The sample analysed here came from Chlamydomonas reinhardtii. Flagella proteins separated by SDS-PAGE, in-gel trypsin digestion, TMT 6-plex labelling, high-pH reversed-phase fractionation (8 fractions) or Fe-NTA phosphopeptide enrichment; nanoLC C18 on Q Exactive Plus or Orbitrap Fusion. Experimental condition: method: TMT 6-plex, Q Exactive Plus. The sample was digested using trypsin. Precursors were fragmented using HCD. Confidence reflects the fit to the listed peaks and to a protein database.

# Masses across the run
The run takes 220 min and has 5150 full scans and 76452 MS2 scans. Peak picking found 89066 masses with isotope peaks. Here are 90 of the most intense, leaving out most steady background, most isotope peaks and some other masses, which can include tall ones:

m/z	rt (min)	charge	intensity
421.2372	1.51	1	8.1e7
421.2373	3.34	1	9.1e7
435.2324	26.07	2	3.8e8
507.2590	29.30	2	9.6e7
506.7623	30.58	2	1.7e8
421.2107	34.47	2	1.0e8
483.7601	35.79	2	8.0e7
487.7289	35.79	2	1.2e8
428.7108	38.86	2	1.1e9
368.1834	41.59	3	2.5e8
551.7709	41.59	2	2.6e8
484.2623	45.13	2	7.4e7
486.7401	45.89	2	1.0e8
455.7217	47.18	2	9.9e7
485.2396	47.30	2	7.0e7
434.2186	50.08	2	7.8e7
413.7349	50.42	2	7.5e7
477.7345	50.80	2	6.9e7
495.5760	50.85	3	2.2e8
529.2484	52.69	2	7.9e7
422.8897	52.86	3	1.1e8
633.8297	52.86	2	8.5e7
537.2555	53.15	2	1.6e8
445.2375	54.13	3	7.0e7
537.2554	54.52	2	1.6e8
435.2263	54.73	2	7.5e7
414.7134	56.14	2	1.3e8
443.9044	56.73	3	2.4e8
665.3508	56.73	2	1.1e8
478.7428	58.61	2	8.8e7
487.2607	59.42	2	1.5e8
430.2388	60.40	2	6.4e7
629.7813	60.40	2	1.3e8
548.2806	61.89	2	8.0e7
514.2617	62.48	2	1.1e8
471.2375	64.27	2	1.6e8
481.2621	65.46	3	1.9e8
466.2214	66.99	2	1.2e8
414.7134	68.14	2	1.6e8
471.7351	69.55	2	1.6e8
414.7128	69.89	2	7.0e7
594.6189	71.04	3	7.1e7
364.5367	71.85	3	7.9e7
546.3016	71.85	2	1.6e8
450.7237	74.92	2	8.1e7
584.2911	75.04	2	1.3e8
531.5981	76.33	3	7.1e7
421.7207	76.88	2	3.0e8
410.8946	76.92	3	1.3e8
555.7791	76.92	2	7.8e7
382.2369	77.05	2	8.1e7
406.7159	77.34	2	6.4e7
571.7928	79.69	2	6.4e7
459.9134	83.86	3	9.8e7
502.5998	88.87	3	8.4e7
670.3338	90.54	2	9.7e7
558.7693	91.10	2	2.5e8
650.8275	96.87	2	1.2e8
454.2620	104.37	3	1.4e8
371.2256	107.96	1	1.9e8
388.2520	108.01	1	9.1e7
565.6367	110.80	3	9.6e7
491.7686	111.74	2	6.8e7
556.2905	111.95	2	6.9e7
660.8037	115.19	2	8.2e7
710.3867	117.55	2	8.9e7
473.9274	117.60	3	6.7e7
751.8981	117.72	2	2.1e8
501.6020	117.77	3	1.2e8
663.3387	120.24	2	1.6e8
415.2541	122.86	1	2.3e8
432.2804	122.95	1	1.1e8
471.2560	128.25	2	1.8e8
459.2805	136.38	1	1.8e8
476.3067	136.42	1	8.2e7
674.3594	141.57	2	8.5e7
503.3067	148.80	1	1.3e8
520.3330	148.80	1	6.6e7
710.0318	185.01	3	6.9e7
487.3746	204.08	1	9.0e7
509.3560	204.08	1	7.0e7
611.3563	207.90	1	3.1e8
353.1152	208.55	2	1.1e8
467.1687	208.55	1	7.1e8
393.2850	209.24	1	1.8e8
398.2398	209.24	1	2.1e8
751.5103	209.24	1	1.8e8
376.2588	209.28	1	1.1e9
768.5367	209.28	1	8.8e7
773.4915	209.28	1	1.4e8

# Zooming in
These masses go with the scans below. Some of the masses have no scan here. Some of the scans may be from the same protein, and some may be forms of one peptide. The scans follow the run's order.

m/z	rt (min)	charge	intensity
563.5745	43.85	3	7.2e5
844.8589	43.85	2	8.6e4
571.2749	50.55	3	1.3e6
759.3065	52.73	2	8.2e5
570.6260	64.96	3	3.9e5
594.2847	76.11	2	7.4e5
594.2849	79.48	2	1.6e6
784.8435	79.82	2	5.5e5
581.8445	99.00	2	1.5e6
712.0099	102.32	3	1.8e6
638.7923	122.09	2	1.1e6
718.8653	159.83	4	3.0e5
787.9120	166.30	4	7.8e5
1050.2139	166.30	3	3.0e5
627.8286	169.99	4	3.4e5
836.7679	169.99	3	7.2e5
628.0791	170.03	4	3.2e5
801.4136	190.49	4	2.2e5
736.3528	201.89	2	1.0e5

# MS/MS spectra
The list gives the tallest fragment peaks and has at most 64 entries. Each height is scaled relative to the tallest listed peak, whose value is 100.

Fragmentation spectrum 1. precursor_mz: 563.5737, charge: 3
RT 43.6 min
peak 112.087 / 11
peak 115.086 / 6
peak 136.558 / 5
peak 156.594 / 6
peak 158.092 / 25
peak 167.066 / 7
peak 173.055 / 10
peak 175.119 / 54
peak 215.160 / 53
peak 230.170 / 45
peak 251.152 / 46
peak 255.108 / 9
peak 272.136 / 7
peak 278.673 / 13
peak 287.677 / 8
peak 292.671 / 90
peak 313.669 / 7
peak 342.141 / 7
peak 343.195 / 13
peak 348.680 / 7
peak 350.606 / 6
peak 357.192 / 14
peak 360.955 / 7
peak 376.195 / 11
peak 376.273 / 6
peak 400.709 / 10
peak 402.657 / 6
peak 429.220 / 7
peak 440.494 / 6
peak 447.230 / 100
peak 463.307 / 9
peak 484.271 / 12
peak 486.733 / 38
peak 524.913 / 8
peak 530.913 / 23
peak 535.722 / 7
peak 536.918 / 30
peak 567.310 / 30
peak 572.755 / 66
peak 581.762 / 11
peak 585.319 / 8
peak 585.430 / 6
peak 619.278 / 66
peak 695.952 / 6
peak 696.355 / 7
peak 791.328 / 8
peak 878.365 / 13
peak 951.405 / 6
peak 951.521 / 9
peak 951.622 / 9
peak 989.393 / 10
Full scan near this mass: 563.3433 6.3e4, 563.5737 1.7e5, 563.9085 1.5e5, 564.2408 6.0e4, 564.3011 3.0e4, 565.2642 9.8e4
Marked peaks: 175.119 is y1; 376.195 is y3; 447.230 is y4; 619.278 is y6; 791.328 is y8; 878.365 is y9; 251.152 is b2^2; 535.722 is b7^2; 158.092 is y1-NH3; 272.136 is y2-NH3; 429.220 is y4-H2O; 989.393 is y10-H2O; 484.271 is b2-NH3; 292.671 is b3-H3PO4^2; 357.192 is b4-H3PO4^2; 400.709 is b5-H3PO4^2; 486.733 is b7-H3PO4^2; 572.755 is b9-H3PO4^2; 530.913 is p-H3PO4^3; 173.055 is GD internal; 112.087 is Imm-R-NH3; 230.170 is intact tag
Sequence: (+229.16)-RDT(+79.97)ESGDGDASNR 99%
Source protein: Ion transport domain-containing protein (CHLRE_03g175050v5, A0A2K3DXC0)

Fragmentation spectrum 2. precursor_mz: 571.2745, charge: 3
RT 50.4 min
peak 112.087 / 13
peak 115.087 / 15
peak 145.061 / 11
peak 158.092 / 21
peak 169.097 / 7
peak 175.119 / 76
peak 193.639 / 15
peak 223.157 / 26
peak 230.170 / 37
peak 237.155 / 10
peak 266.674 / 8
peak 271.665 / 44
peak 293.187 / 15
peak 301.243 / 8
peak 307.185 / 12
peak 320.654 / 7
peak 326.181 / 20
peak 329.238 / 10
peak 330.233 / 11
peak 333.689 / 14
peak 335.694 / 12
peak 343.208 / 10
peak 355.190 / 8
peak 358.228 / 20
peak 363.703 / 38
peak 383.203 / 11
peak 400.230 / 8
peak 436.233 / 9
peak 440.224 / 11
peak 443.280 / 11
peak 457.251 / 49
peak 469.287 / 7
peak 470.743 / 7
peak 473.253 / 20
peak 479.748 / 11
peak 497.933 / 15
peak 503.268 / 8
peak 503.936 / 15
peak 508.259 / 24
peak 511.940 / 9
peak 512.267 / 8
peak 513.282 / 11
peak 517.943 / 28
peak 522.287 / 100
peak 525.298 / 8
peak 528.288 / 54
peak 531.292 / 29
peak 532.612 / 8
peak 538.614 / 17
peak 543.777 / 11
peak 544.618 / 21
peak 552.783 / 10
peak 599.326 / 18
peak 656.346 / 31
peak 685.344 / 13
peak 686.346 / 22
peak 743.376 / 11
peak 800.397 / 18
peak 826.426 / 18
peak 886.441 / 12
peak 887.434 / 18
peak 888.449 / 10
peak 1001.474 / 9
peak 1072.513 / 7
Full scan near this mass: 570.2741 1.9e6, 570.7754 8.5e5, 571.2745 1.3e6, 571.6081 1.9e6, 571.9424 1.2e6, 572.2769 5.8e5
Marked peaks: 175.119 is y1; 343.208 is y3; 400.230 is y4; 457.251 is y5; 528.288 is y6; 599.326 is y7; 656.346 is y8; 743.376 is y9; 800.397 is y10; 887.434 is y11; 1001.474 is y13; 1072.513 is y14; 193.639 is b1^2; 237.155 is b2^2; 320.654 is b3^2; 158.092 is y1-NH3; 326.181 is y3-NH3; 383.203 is y4-NH3; 440.224 is y5-NH3; 271.665 is b3-H3PO4^2; 307.185 is b4-H3PO4^2; 335.694 is b5-H3PO4^2; 436.233 is b8-H3PO4^2; 479.748 is b9-H3PO4^2; 508.259 is b10-H3PO4^2; 543.777 is b11-H3PO4^2; 538.614 is p-H3PO4^3; 145.061 is GS internal; 169.097 is PA internal; 112.087 is Imm-R-NH3; 230.170 is intact tag
Sequence: (+229.16)-RSS(+79.97)AGGSGSGAAGGPAR 95%; alternatively (+229.16)-RS(+79.97)SAGGSGSGAAGGPAR 5%
Source protein: non-specific serine/threonine protein kinase (CHLRE_04g211600v5, A0A2K3DU06)

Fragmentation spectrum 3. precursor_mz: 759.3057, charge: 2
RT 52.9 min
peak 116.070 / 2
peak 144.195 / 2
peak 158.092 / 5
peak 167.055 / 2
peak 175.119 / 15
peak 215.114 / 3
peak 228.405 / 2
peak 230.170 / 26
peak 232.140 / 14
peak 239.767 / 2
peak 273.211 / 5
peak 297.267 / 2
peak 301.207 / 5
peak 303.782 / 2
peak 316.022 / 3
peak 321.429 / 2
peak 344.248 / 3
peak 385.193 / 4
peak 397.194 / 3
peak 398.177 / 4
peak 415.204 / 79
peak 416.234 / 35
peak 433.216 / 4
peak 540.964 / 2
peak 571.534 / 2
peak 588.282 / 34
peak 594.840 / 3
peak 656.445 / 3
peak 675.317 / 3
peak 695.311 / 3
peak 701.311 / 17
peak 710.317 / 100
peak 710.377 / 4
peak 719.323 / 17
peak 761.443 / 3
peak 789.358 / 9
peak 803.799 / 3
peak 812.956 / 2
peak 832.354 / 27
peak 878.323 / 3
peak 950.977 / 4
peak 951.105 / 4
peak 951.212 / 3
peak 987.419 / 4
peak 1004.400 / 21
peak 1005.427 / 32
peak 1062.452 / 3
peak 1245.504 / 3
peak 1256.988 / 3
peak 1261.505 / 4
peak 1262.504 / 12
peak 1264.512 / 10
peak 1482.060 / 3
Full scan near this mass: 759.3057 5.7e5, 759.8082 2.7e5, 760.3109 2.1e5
Marked peaks: 175.119 is y1; 232.140 is y2; 301.207 is b1; 416.234 is b2; 588.282 is b4; 675.317 is b5; 789.358 is b7; 1005.427 is b9; 1062.452 is b10; 158.092 is y1-NH3; 215.114 is y2-NH3; 415.204 is y5-H3PO4; 832.354 is y10-H3PO4; 1004.400 is y12-H3PO4; 987.419 is b9-H2O; 273.211 is a1; 710.317 is p-H3PO4^2; 230.170 is intact tag
Sequence: (+229.16)-ADGDSGGTDGGS(+79.97)GR 99%
Source protein: RING-type domain-containing protein (CHLRE_02g105800v5, A0A2K3E2M8)

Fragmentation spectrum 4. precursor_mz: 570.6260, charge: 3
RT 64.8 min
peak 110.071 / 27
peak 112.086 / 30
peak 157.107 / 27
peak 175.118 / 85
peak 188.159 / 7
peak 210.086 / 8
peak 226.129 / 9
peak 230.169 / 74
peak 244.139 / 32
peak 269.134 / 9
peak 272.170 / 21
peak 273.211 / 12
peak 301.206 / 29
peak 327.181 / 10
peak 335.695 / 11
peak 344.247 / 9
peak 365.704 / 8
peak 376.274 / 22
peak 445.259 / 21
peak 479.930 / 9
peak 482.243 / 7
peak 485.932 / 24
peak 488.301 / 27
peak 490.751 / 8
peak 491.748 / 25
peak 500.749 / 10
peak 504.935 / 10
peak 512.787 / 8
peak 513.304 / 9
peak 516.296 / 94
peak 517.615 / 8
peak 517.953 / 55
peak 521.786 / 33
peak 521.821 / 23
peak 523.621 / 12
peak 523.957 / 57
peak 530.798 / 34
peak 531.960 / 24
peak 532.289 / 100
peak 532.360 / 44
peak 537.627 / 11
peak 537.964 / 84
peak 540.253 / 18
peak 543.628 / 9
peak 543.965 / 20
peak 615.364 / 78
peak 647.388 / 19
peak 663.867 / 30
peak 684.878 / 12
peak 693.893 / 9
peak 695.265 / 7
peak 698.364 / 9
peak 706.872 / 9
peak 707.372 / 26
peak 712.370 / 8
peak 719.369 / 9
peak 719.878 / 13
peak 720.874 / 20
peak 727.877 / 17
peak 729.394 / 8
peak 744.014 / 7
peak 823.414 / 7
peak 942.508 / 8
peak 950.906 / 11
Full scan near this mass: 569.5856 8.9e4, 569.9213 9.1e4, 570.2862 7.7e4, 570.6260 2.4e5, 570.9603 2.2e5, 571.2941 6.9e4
Marked peaks: 175.118 is y1; 301.206 is b1; 445.259 is b3; 516.296 is b4; 615.364 is b5; 942.508 is b8; 684.878 is b12^2; 157.107 is y1-H2O; 244.139 is y2-H3PO4; 335.695 is y6-H3PO4^2; 273.211 is a1; 488.301 is a4; 537.964 is p-H3PO4^3; 112.086 is Imm-R-NH3; 230.169 is intact tag
Sequence: (+229.16)-ASGAVPTEGGRRS(+79.97)R 75%
Source protein: RING-type domain-containing protein (CHLRE_02g105800v5, A0A2K3E2M8), if the peptide is right

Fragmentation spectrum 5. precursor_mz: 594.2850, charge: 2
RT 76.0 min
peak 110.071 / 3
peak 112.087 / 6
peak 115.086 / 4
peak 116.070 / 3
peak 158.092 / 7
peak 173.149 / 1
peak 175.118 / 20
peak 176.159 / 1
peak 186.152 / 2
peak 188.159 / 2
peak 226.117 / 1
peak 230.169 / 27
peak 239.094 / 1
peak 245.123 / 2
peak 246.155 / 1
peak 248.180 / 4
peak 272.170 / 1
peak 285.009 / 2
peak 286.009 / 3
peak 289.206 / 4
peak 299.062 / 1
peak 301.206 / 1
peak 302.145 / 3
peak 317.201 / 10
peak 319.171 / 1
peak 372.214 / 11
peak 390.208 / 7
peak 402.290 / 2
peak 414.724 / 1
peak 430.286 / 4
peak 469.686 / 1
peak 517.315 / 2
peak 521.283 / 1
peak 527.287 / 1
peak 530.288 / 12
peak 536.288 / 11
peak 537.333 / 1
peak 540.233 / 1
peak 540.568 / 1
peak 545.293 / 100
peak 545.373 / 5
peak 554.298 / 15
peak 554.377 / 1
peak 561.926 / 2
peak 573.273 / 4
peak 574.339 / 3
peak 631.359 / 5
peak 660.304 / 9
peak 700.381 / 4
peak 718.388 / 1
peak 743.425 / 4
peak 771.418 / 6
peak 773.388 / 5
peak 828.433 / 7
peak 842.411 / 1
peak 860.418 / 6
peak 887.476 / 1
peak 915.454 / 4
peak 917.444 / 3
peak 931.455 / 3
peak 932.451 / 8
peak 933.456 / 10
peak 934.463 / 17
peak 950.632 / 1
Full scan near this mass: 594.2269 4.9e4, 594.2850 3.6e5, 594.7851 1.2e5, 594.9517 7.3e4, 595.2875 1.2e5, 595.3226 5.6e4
Marked peaks: 175.118 is y1; 319.171 is y3; 390.208 is y4; 317.201 is b1; 430.286 is b2; 517.315 is b3; 574.339 is b4; 631.359 is b5; 158.092 is y1-NH3; 245.123 is y2-NH3; 302.145 is y3-NH3; 573.273 is y7-H3PO4; 660.304 is y8-H3PO4; 773.388 is y9-H3PO4; 700.381 is b6-H3PO4; 771.418 is b7-H3PO4; 828.433 is b8-H3PO4; 289.206 is a1; 402.290 is a2; 545.293 is p-H3PO4^2; 112.087 is Imm-R-NH3; 230.169 is intact tag
Sequence: (+229.16)-SLSGGS(+79.97)AGSR 99%
Source protein: Ion transport domain-containing protein (CHLRE_03g175050v5, A0A2K3DXC0)

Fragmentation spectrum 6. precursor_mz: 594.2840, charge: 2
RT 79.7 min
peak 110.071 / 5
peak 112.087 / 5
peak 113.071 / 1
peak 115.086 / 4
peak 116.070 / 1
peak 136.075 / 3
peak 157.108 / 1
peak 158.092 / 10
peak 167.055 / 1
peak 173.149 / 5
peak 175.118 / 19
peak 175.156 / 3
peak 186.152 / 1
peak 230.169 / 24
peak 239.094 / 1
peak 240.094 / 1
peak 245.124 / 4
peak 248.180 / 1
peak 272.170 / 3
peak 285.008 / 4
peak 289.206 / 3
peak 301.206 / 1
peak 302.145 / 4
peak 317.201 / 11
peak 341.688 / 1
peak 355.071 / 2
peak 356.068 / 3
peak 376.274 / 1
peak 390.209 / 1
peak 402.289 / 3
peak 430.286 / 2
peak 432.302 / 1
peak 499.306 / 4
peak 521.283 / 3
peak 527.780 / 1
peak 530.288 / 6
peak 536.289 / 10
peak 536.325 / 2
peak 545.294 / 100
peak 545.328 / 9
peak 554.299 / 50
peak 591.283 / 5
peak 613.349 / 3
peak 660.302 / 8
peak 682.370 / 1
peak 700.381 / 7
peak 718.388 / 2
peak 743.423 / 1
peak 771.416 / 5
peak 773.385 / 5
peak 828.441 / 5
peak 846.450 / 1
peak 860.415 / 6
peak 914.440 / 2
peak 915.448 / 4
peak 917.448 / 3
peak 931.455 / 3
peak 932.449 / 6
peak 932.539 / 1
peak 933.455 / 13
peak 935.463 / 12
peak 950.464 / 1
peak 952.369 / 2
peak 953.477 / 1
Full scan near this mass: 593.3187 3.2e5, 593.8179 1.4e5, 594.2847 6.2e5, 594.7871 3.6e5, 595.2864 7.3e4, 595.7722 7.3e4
The same precursor as scan 5, but 4 min later. A modification may sit on another residue here, which would move the fragments between the two sites. Recurring here: scan 5's b1, b2, y1 and y4.
Marked peaks: 175.118 is y1; 390.209 is y4; 591.283 is y7; 317.201 is b1; 430.286 is b2; 157.108 is y1-H2O; 158.092 is y1-NH3; 245.124 is y2-NH3; 302.145 is y3-NH3; 660.302 is y8-H3PO4; 773.385 is y9-H3PO4; 499.306 is b3-H3PO4; 613.349 is b5-H3PO4; 700.381 is b6-H3PO4; 771.416 is b7-H3PO4; 828.441 is b8-H3PO4; 289.206 is a1; 402.289 is a2; 545.294 is p-H3PO4^2; 112.087 is Imm-R-NH3; 230.169 is intact tag
Sequence: (+229.16)-SLS(+79.97)GGSAGSR 99%
Source protein: Ion transport domain-containing protein (CHLRE_03g175050v5, A0A2K3DXC0)

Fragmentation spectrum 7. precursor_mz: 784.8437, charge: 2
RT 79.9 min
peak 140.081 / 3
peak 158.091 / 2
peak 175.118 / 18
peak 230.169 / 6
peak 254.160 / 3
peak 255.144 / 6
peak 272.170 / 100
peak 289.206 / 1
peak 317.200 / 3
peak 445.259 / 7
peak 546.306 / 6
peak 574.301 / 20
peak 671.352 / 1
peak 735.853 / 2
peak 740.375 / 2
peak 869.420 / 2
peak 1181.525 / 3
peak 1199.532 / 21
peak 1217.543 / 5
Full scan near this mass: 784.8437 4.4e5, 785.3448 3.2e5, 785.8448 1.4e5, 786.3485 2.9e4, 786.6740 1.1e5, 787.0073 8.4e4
Marked peaks: 175.118 is y1; 272.170 is y2; 317.200 is b1; 445.259 is b2; 574.301 is b3; 671.352 is b4; 158.091 is y1-NH3; 254.160 is y2-H2O; 255.144 is y2-NH3; 740.375 is b5-H3PO4; 869.420 is b6-H3PO4; 1199.532 is b10-H3PO4; 289.206 is a1; 546.306 is a3; 735.853 is p-H3PO4^2; 230.169 is intact tag
Sequence: (+229.16)-SQEPS(+79.97)ESGADPR 80%; alternatively (+229.16)-SQEPSES(+79.97)GADPR 15%
Source protein: Ion transport domain-containing protein (CHLRE_03g175050v5, A0A2K3DXC0)

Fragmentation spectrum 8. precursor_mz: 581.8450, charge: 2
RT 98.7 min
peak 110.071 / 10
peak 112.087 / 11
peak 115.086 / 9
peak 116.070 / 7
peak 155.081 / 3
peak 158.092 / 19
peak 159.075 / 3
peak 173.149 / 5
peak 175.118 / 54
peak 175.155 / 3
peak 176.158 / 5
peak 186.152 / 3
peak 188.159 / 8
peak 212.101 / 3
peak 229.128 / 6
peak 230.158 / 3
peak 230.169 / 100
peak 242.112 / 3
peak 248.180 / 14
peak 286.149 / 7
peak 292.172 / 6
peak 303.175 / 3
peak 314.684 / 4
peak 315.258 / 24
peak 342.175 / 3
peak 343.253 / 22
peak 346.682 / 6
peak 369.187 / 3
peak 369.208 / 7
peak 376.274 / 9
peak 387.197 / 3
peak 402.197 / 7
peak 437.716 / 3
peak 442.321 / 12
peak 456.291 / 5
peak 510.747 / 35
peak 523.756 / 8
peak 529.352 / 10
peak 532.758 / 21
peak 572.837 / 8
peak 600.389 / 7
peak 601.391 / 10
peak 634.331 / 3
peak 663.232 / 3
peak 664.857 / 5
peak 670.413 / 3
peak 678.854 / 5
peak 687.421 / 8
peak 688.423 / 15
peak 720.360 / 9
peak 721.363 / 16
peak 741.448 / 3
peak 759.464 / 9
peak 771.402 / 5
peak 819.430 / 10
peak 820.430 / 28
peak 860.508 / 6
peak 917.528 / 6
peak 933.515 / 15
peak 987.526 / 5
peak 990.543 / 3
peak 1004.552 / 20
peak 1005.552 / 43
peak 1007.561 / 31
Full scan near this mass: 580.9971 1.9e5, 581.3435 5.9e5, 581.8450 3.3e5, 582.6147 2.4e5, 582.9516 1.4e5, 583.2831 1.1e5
Marked peaks: 175.118 is y1; 303.175 is y2; 721.363 is y6; 820.430 is y7; 343.253 is b1; 442.321 is b2; 759.464 is b5; 860.508 is b6; 158.092 is y1-NH3; 286.149 is y2-NH3; 387.197 is y3-NH3; 741.448 is b5-H2O; 315.258 is a1; 572.837 is p-H2O^2; 112.087 is Imm-R-NH3; 230.169 is intact tag
Sequence: (+229.16)-IVAVM(+15.99)TQR 65%; alternatively (+229.16)-IVSASATGAR picked at isotope +1 10%
Source protein: Ion transport domain-containing protein (CHLRE_03g175050v5, A0A2K3DXC0), if the peptide is right

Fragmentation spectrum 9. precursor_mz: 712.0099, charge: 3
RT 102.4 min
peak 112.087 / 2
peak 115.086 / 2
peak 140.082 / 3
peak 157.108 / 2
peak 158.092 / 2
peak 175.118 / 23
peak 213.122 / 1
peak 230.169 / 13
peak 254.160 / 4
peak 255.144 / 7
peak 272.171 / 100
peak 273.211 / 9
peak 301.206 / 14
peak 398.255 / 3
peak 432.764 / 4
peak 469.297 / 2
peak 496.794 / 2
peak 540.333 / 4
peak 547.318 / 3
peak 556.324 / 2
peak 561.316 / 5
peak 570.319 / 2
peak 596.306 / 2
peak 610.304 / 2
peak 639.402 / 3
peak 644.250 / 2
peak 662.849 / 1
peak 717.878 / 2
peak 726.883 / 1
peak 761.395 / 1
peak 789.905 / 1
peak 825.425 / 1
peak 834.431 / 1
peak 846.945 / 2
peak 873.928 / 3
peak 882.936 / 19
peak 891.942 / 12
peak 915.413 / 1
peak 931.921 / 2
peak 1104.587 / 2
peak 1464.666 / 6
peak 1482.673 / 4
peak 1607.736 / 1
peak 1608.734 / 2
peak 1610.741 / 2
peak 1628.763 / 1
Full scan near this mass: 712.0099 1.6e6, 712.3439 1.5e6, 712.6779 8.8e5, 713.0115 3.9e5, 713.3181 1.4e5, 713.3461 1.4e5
Marked peaks: 175.118 is y1; 272.171 is y2; 915.413 is y9; 301.206 is b1; 398.255 is b2; 469.297 is b3; 540.333 is b4; 639.402 is b5; 610.304 is b9^2; 931.921 is b16^2; 157.108 is y1-H2O; 158.092 is y1-NH3; 254.160 is y2-H2O; 255.144 is y2-NH3; 432.764 is b7-H3PO4^2; 496.794 is b8-H3PO4^2; 561.316 is b9-H3PO4^2; 717.878 is b12-H3PO4^2; 761.395 is b13-H3PO4^2; 789.905 is b14-H3PO4^2; 825.425 is b15-H3PO4^2; 882.936 is b16-H3PO4^2; 273.211 is a1; 112.087 is Imm-R-NH3; 230.169 is intact tag
Sequence: (+229.16)-APAAVRS(+79.97)QEPSESGADPR 99%
Source protein: Ion transport domain-containing protein (CHLRE_03g175050v5, A0A2K3DXC0)

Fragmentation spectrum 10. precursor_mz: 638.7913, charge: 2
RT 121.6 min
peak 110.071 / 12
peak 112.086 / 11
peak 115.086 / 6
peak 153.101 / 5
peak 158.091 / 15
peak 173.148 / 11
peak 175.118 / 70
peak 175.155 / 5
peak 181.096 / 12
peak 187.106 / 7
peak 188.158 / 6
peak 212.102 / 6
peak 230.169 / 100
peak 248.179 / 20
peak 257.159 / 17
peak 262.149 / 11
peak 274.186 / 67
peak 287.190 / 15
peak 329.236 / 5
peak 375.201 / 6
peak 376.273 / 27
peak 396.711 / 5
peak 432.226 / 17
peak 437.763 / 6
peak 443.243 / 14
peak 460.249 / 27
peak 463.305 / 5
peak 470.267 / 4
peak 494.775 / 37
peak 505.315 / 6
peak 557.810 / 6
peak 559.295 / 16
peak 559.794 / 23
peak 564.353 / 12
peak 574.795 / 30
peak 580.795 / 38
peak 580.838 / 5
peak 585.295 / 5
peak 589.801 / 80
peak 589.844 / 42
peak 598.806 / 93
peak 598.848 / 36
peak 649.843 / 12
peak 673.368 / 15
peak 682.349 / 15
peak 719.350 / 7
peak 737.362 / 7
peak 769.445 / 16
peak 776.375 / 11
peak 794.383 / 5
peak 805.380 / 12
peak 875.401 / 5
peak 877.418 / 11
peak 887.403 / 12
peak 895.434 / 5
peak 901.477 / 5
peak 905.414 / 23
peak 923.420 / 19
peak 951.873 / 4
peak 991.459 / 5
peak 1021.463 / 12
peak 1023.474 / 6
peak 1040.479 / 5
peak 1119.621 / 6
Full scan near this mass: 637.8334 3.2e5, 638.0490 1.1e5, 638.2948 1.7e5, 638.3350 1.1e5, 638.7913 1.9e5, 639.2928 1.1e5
Marked peaks: 175.118 is y1; 274.186 is y2; 460.249 is y4; 287.190 is b1; 158.091 is y1-NH3; 257.159 is y2-NH3; 805.380 is y7-H3PO4; 443.243 is b3-H3PO4; 719.350 is b5-H3PO4; 776.375 is b6-H3PO4; 905.414 is b7-H3PO4; 589.801 is p-H3PO4^2; 112.086 is Imm-R-NH3; 230.169 is intact tag
Sequence: (+229.16)-GSS(+79.97)FEGEVR 80%; alternatively (+229.16)-GS(+79.97)SFEGEVR 15%
Source protein: RING-type domain-containing protein (CHLRE_02g105800v5, A0A2K3E2M8)

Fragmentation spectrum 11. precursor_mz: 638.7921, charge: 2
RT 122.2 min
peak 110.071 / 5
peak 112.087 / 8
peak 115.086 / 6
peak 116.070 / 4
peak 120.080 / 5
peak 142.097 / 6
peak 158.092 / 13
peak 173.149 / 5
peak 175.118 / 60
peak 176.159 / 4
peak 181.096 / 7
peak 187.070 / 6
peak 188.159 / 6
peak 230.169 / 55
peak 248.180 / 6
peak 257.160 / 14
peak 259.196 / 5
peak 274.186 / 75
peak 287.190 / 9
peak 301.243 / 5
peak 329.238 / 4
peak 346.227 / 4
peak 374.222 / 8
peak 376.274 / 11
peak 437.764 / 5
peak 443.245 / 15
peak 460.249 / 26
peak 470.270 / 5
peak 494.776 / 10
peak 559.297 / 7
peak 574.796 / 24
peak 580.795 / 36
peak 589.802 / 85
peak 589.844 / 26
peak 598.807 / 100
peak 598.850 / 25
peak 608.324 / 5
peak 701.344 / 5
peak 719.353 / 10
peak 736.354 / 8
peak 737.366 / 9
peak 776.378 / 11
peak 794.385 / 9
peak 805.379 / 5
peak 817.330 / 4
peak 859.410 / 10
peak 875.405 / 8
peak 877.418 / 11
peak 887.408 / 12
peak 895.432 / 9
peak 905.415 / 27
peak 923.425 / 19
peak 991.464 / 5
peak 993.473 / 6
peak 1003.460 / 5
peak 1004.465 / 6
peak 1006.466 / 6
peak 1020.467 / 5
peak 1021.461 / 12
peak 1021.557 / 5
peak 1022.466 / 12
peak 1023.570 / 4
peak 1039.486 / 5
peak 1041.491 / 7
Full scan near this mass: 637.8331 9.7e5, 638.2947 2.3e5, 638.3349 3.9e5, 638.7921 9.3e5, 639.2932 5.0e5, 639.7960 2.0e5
Marked peaks: 175.118 is y1; 274.186 is y2; 460.249 is y4; 736.354 is y6; 287.190 is b1; 374.222 is b2; 817.330 is b5; 158.092 is y1-NH3; 257.160 is y2-NH3; 805.379 is y7-H3PO4; 443.245 is b3-H3PO4; 719.353 is b5-H3PO4; 776.378 is b6-H3PO4; 905.415 is b7-H3PO4; 259.196 is a1; 346.227 is a2; 589.802 is p-H3PO4^2; 187.070 is EG internal; 112.087 is Imm-R-NH3; 120.080 is Imm-F; 230.169 is intact tag
Sequence: (+229.16)-GSS(+79.97)FEGEVR 98%
Source protein: RING-type domain-containing protein (CHLRE_02g105800v5, A0A2K3E2M8)

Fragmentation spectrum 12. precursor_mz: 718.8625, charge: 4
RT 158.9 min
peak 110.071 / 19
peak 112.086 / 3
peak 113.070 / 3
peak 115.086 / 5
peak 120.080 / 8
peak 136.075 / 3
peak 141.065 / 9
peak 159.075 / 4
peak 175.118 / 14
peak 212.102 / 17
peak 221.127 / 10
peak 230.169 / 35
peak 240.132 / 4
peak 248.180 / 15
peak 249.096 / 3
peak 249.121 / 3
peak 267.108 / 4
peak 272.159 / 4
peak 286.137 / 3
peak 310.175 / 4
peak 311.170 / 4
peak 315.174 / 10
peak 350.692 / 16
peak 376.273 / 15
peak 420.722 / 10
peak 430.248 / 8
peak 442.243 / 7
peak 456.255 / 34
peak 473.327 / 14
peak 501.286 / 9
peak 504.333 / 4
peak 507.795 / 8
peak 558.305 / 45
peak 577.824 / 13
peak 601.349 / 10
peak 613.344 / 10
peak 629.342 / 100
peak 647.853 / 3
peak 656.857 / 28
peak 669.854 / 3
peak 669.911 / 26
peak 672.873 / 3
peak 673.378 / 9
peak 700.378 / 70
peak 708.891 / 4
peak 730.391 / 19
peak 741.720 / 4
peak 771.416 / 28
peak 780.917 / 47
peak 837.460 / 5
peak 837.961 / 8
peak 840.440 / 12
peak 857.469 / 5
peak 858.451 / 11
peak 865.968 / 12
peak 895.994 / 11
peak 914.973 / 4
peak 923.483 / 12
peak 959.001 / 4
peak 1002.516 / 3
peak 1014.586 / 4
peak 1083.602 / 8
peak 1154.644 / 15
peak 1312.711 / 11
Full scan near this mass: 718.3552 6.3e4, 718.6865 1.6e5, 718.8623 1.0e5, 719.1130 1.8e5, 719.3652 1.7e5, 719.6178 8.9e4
Marked peaks: 175.118 is y1; 456.255 is y4; 1014.586 is y8; 507.795 is y8^2; 430.248 is b2; 501.286 is b3; 558.305 is b4; 629.342 is b5; 700.378 is b6; 771.416 is b7; 858.451 is b8; 1083.602 is y9-H2O; 1154.644 is y10-H2O; 577.824 is y10-H2O^2; 613.344 is y11-H2O^2; 1312.711 is y12-H3PO4; 656.857 is y12-H3PO4^2; 730.391 is y13-H3PO4^2; 780.917 is y14-H3PO4^2; 837.460 is y15-H3PO4^2; 865.968 is y16-H3PO4^2; 923.483 is y17-H3PO4^2; 959.001 is y18-H3PO4^2; 1002.516 is y19-H3PO4^2; 840.440 is b8-H2O; 601.349 is a5; 141.065 is AS-H2O internal; 159.075 is AS internal; 221.127 is TF-CO internal; 249.121 is TF internal; 272.159 is GIT internal; 286.137 is N(+0.98)GI internal; 112.086 is Imm-R-NH3; 120.080 is Imm-F; 230.169 is intact tag; 837.961 is y15-H3PO4^2+i
Sequence: (+229.16)-AEAGAAASAN(+0.98)GITFS(+79.97)AASGSGK(+229.16)PPSR 50%; alternatively (+229.16)-AEAGAAASANGITFSAAS(+79.97)GSGK(+229.16)PPSR picked at isotope +1 40%
Source protein: Uncharacterized protein (CHLRE_11g467611v5, A0A2K3D7F6)

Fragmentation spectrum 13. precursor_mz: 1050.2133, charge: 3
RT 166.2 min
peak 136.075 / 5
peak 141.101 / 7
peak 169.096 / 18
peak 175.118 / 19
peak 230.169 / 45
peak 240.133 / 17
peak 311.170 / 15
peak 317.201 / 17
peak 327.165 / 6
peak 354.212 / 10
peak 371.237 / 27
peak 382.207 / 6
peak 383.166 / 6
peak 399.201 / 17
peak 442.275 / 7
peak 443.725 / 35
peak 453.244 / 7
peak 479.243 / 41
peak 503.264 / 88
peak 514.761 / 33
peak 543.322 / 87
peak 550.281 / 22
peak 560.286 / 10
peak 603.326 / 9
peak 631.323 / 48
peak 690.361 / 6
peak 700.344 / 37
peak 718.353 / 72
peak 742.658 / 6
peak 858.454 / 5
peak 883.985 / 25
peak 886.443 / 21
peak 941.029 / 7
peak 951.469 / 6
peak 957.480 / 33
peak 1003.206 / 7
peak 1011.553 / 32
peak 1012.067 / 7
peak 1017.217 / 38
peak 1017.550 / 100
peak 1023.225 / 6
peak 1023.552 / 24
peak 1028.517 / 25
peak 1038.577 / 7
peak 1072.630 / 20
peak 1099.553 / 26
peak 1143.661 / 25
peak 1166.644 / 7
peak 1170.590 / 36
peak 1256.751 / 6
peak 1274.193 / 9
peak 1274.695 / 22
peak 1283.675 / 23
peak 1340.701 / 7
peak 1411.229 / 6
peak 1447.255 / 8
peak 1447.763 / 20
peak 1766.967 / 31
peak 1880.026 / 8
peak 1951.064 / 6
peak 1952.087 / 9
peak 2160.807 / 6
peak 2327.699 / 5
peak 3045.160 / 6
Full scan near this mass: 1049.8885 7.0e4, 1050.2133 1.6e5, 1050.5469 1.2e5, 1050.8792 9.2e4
Marked peaks: 175.118 is y1; 371.237 is y3; 442.275 is y4; 543.322 is y5; 1072.630 is y8; 1143.661 is y9; 1256.751 is y10; 317.201 is b1; 503.264 is b3; 560.286 is b4; 631.323 is b5; 718.353 is b6; 886.443 is b8; 957.480 is b9; 1028.517 is b10; 1099.553 is b11; 1170.590 is b12; 1283.675 is b13; 1340.701 is b14; 354.212 is y3-NH3; 1766.967 is y15-H3PO4; 883.985 is y15-H3PO4^2; 1166.644 is y22-H3PO4^2; 1274.193 is y25-H3PO4^2; 700.344 is b6-H2O; 603.326 is a5; 690.361 is a6; 1017.217 is p-H3PO4^3; 141.101 is PA-CO internal; 169.096 is PA internal; 240.133 is PAA internal; 311.170 is PAAA internal; 327.165 is ASPA internal; 382.207 is PAAAA internal; 453.244 is PAAAAA internal; 230.169 is intact tag; 1017.550 is p-H3PO4^3+i; 1274.695 is y25-H3PO4^2+i
Sequence: (+229.16)-SADGASPAAAAAIGS(+79.97)QQQLAGK(+229.16)DTAPVR picked at isotope +1 99%
Source protein: Ion transport domain-containing protein (CHLRE_03g175050v5, A0A2K3DXC0)

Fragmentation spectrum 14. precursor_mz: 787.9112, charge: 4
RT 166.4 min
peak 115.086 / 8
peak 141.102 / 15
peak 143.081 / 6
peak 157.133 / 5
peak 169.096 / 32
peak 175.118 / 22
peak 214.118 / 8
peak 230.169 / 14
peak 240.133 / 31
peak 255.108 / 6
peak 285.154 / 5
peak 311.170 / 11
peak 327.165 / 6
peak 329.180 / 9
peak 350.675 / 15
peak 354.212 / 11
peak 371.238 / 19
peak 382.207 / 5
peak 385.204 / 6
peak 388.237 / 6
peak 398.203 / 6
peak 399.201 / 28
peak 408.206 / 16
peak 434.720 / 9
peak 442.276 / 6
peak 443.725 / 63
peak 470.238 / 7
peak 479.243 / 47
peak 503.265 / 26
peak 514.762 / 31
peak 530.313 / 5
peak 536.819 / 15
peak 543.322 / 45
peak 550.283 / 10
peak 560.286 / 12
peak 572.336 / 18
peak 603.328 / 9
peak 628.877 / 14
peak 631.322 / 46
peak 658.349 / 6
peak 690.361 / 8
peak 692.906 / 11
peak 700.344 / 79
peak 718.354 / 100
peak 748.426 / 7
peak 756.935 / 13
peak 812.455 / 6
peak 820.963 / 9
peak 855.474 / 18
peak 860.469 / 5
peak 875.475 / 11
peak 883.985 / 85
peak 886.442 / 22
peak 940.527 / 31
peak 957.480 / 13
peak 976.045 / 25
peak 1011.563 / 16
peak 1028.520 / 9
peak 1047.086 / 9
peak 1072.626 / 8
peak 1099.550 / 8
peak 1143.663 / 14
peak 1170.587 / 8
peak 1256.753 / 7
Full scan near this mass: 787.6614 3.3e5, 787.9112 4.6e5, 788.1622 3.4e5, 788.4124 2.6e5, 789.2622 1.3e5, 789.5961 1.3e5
Marked peaks: 175.118 is y1; 371.238 is y3; 442.276 is y4; 543.322 is y5; 658.349 is y6; 1072.626 is y8; 536.819 is y8^2; 1143.663 is y9; 572.336 is y9^2; 1256.753 is y10; 628.877 is y10^2; 692.906 is y11^2; 756.935 is y12^2; 820.963 is y13^2; 388.237 is b2; 503.265 is b3; 560.286 is b4; 631.322 is b5; 718.354 is b6; 886.442 is b8; 957.480 is b9; 1028.520 is b10; 1099.550 is b11; 1170.587 is b12; 354.212 is y3-NH3; 748.426 is y12-NH3^2; 812.455 is y13-NH3^2; 855.474 is y14-H3PO4^2; 883.985 is y15-H3PO4^2; 940.527 is y16-H3PO4^2; 976.045 is y17-H3PO4^2; 1011.563 is y18-H3PO4^2; 1047.086 is y19-H3PO4^2; 700.344 is b6-H2O; 603.328 is a5; 690.361 is a6; 115.086 is AA-CO internal; 141.102 is PA-CO internal; 143.081 is AA internal; 169.096 is PA internal; 214.118 is AAA internal; 240.133 is PAA internal; 285.154 is AAAA internal; 311.170 is PAAA internal; 327.165 is ASPA internal; 382.207 is PAAAA internal; 530.313 is GK(+229.16)D internal; 230.169 is intact tag
Sequence: (+229.16)-SADGASPAAAAAIGS(+79.97)QQQLAGK(+229.16)DTAPVR picked at isotope +1 99%
Source protein: Ion transport domain-containing protein (CHLRE_03g175050v5, A0A2K3DXC0)

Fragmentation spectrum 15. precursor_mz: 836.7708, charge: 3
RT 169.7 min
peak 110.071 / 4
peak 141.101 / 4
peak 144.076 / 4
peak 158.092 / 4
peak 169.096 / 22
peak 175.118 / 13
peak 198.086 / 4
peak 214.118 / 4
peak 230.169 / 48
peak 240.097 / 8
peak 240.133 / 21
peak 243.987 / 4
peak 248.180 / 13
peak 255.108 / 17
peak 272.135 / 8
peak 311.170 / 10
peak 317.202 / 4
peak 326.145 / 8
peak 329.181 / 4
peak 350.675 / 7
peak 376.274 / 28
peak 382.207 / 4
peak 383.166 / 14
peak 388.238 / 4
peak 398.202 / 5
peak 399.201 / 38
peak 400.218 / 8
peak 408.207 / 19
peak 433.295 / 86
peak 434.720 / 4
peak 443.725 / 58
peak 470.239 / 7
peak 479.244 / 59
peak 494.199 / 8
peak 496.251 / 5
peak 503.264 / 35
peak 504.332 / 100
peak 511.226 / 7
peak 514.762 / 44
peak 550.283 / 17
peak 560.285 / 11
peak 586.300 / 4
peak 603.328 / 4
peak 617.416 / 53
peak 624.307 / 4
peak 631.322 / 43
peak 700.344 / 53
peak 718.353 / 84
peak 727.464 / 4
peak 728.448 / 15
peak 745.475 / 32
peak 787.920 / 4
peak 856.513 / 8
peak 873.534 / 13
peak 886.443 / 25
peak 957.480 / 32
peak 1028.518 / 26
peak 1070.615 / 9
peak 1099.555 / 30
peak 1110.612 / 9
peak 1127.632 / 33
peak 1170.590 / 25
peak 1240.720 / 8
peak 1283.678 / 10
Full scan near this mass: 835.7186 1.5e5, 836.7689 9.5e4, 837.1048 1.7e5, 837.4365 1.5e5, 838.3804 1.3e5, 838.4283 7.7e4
Marked peaks: 376.274 is y1; 433.295 is y2; 504.332 is y3; 617.416 is y4; 745.475 is y5; 873.534 is y6; 317.202 is b1; 388.238 is b2; 503.264 is b3; 560.285 is b4; 631.322 is b5; 718.353 is b6; 886.443 is b8; 957.480 is b9; 1028.518 is b10; 1099.555 is b11; 1170.590 is b12; 1283.678 is b13; 728.448 is y5-NH3; 856.513 is y6-NH3; 1070.615 is y8-H3PO4; 1127.632 is y9-H3PO4; 1240.720 is y10-H3PO4; 700.344 is b6-H2O; 603.328 is a5; 141.101 is PA-CO internal; 169.096 is PA internal; 214.118 is AAA internal; 240.133 is PAA internal; 311.170 is PAAA internal; 382.207 is PAAAA internal; 230.169 is intact tag
Sequence: (+229.16)-SADGASPAAAAAIGS(+79.97)QQQLAGK(+229.16) 99%
Source protein: Ion transport domain-containing protein (CHLRE_03g175050v5, A0A2K3DXC0)

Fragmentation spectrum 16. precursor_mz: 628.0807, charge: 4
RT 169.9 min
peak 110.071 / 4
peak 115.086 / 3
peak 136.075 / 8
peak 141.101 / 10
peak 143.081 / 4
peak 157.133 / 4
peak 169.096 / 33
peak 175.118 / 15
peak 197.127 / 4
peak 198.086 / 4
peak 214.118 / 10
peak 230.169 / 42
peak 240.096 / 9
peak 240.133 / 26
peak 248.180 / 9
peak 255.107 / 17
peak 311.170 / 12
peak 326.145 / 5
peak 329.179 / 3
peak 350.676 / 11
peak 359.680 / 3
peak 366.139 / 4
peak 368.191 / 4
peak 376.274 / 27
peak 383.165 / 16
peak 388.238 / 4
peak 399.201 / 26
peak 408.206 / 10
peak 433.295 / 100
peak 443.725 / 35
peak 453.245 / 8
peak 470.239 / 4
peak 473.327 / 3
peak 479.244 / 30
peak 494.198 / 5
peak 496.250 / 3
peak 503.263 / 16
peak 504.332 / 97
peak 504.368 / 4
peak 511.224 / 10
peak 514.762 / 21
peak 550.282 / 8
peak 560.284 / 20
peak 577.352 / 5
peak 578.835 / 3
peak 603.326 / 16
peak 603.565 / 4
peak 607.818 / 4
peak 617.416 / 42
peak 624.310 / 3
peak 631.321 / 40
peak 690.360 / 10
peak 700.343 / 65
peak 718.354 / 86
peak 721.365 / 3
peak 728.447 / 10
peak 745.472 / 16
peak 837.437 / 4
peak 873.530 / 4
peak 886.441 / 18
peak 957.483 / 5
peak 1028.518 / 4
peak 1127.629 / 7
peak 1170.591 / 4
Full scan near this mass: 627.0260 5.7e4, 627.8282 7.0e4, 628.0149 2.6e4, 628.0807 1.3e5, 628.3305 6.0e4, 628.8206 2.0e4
Marked peaks: 376.274 is y1; 433.295 is y2; 504.332 is y3; 617.416 is y4; 745.472 is y5; 873.530 is y6; 388.238 is b2; 503.263 is b3; 560.284 is b4; 631.321 is b5; 718.354 is b6; 886.441 is b8; 957.483 is b9; 1028.518 is b10; 1170.591 is b12; 728.447 is y5-NH3; 1127.629 is y9-H3PO4; 700.343 is b6-H2O; 690.360 is a6; 603.326 is p-H3PO4^4; 115.086 is AA-CO internal; 141.101 is PA-CO internal; 143.081 is AA internal; 169.096 is PA internal; 214.118 is AAA internal; 240.133 is PAA internal; 311.170 is PAAA internal; 453.245 is PAAAAA internal; 230.169 is intact tag
Sequence: (+229.16)-SADGASPAAAAAIGS(+79.97)QQQLAGK(+229.16) picked at isotope +1 99%
Source protein: Ion transport domain-containing protein (CHLRE_03g175050v5, A0A2K3DXC0)

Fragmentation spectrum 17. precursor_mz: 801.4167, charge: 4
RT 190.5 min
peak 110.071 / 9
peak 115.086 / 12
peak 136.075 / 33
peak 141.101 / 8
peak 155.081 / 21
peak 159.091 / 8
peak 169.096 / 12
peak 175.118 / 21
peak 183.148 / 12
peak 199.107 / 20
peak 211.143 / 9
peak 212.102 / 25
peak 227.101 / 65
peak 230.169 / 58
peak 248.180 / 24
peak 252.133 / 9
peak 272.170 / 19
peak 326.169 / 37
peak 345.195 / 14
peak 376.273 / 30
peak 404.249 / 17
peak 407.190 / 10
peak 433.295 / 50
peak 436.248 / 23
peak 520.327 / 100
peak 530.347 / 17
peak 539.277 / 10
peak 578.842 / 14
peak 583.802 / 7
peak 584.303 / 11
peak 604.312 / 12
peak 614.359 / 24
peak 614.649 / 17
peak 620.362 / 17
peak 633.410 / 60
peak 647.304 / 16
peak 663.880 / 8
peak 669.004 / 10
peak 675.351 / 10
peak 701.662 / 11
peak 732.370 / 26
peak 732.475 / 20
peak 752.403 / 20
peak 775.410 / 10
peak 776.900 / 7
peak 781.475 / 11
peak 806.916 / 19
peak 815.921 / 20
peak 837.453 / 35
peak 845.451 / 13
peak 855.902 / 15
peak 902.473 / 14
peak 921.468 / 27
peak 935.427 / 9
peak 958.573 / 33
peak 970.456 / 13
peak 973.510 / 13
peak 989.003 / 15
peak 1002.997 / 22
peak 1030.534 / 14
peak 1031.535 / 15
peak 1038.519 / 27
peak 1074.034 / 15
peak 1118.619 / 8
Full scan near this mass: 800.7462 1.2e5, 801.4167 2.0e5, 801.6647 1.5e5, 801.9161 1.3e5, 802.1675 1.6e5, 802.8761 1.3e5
Marked peaks: 376.273 is y1; 433.295 is y2; 520.327 is y3; 633.410 is y4; 732.475 is y5; 958.573 is y7; 345.195 is b1; 539.277 is b3; 578.842 is b6^2; 970.456 is b13^2; 647.304 is b13^3; 701.662 is b14^3; 620.362 is b7-H3PO4^2; 663.880 is b8-H3PO4^2; 815.921 is b11-H3PO4^2; 855.902 is b11-H2O^2; 921.468 is b13-H3PO4^2; 1002.997 is b14-H3PO4^2; 1038.519 is b15-H3PO4^2; 1074.034 is b16-H3PO4^2; 141.101 is AP-CO internal; 169.096 is AP internal; 199.107 is PE-CO internal; 212.102 is PN internal; 227.101 is PE internal; 326.169 is PEV internal; 110.071 is Imm-H; 136.075 is Imm-Y; 230.169 is intact tag
Sequence: (+229.16)-DGHFLK(+229.16)T(+79.97)SC(+57.02)GSPNYAAPEVISGK(+229.16) 60%; alternatively (+229.16)-DGHFLK(+229.16)TS(+79.97)C(+57.02)GSPNYAAPEVISGK(+229.16) 20%; alternatively (+229.16)-DGHFLK(+229.16)TSC(+57.02)GS(+79.97)PNYAAPEVISGK(+229.16) 10%
Source protein: non-specific serine/threonine protein kinase (CHLRE_04g211600v5, A0A2K3DU06)

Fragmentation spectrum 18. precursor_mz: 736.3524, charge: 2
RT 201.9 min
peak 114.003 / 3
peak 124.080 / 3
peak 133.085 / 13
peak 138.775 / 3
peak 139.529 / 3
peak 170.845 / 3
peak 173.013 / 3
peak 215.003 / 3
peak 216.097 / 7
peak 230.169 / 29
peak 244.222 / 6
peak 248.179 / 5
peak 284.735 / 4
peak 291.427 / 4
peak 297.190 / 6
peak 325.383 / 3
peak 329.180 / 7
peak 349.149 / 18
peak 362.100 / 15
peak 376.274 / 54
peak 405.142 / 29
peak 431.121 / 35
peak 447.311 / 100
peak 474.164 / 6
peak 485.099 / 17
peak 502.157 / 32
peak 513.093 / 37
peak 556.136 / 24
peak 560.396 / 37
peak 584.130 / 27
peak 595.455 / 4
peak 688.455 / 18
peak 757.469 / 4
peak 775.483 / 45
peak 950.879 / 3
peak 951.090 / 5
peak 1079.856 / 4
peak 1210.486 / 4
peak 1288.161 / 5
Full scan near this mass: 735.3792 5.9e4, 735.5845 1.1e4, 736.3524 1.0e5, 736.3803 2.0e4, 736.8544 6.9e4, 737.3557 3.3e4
Marked peaks: nothing assigned
Sequence: no peptide assigned

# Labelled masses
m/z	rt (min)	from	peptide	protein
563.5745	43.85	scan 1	(+229.16)-RDT(+79.97)ESGDGDASNR	Ion transport domain-containing protein (A0A2K3DXC0)
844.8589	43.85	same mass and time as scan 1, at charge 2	(+229.16)-RDT(+79.97)ESGDGDASNR	Ion transport domain-containing protein (A0A2K3DXC0)
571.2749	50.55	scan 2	(+229.16)-RSS(+79.97)AGGSGSGAAGGPAR (site uncertain)	non-specific serine/threonine protein kinase (A0A2K3DU06)
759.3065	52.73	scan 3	(+229.16)-ADGDSGGTDGGS(+79.97)GR	RING-type domain-containing protein (A0A2K3E2M8)
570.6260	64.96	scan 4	(+229.16)-ASGAVPTEGGRRS(+79.97)R (uncertain)	RING-type domain-containing protein (A0A2K3E2M8), if the peptide is right
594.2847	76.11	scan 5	(+229.16)-SLSGGS(+79.97)AGSR	Ion transport domain-containing protein (A0A2K3DXC0)
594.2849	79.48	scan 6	(+229.16)-SLS(+79.97)GGSAGSR	Ion transport domain-containing protein (A0A2K3DXC0)
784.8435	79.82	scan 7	(+229.16)-SQEPS(+79.97)ESGADPR (site uncertain)	Ion transport domain-containing protein (A0A2K3DXC0)
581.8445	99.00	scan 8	(+229.16)-IVAVM(+15.99)TQR (uncertain)	Ion transport domain-containing protein (A0A2K3DXC0), if the peptide is right
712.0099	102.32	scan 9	(+229.16)-APAAVRS(+79.97)QEPSESGADPR	Ion transport domain-containing protein (A0A2K3DXC0)
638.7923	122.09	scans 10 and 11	(+229.16)-GSS(+79.97)FEGEVR	RING-type domain-containing protein (A0A2K3E2M8)
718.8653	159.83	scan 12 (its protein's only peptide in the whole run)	(+229.16)-AEAGAAASAN(+0.98)GITFS(+79.97)AASGSGK(+229.16)PPSR (modification uncertain)	Uncharacterized protein (A0A2K3D7F6) (rests on one peptide)
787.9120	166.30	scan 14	(+229.16)-SADGASPAAAAAIGS(+79.97)QQQLAGK(+229.16)DTAPVR picked at isotope +1	Ion transport domain-containing protein (A0A2K3DXC0)
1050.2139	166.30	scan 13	(+229.16)-SADGASPAAAAAIGS(+79.97)QQQLAGK(+229.16)DTAPVR picked at isotope +1	Ion transport domain-containing protein (A0A2K3DXC0)
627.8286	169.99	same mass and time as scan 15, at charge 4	(+229.16)-SADGASPAAAAAIGS(+79.97)QQQLAGK(+229.16)	Ion transport domain-containing protein (A0A2K3DXC0)
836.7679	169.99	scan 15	(+229.16)-SADGASPAAAAAIGS(+79.97)QQQLAGK(+229.16)	Ion transport domain-containing protein (A0A2K3DXC0)
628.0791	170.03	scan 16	(+229.16)-SADGASPAAAAAIGS(+79.97)QQQLAGK(+229.16) picked at isotope +1	Ion transport domain-containing protein (A0A2K3DXC0)
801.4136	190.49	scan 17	(+229.16)-DGHFLK(+229.16)T(+79.97)SC(+57.02)GSPNYAAPEVISGK(+229.16) (site uncertain)	non-specific serine/threonine protein kinase (A0A2K3DU06)
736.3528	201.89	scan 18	unknown	-

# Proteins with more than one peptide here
- Scans 1, 5, 6, 7, 9, 13, 14, 15 and 16: 6 peptides of Ion transport domain-containing protein (CHLRE_03g175050v5, A0A2K3DXC0). These scans cover residues 236-248, 286-331 and 556-565 of its 1304 residues. Scan 8 may belong here too.
- Scans 2 and 17: 2 peptides of non-specific serine/threonine protein kinase (CHLRE_04g211600v5, A0A2K3DU06). These scans cover residues 183-205 and 466-482 of its 595 residues.
- Scans 3, 10 and 11: 2 peptides of RING-type domain-containing protein (CHLRE_02g105800v5, A0A2K3E2M8). These scans cover residues 640-653 and 674-682 of its 1178 residues. Scan 4 may belong here too.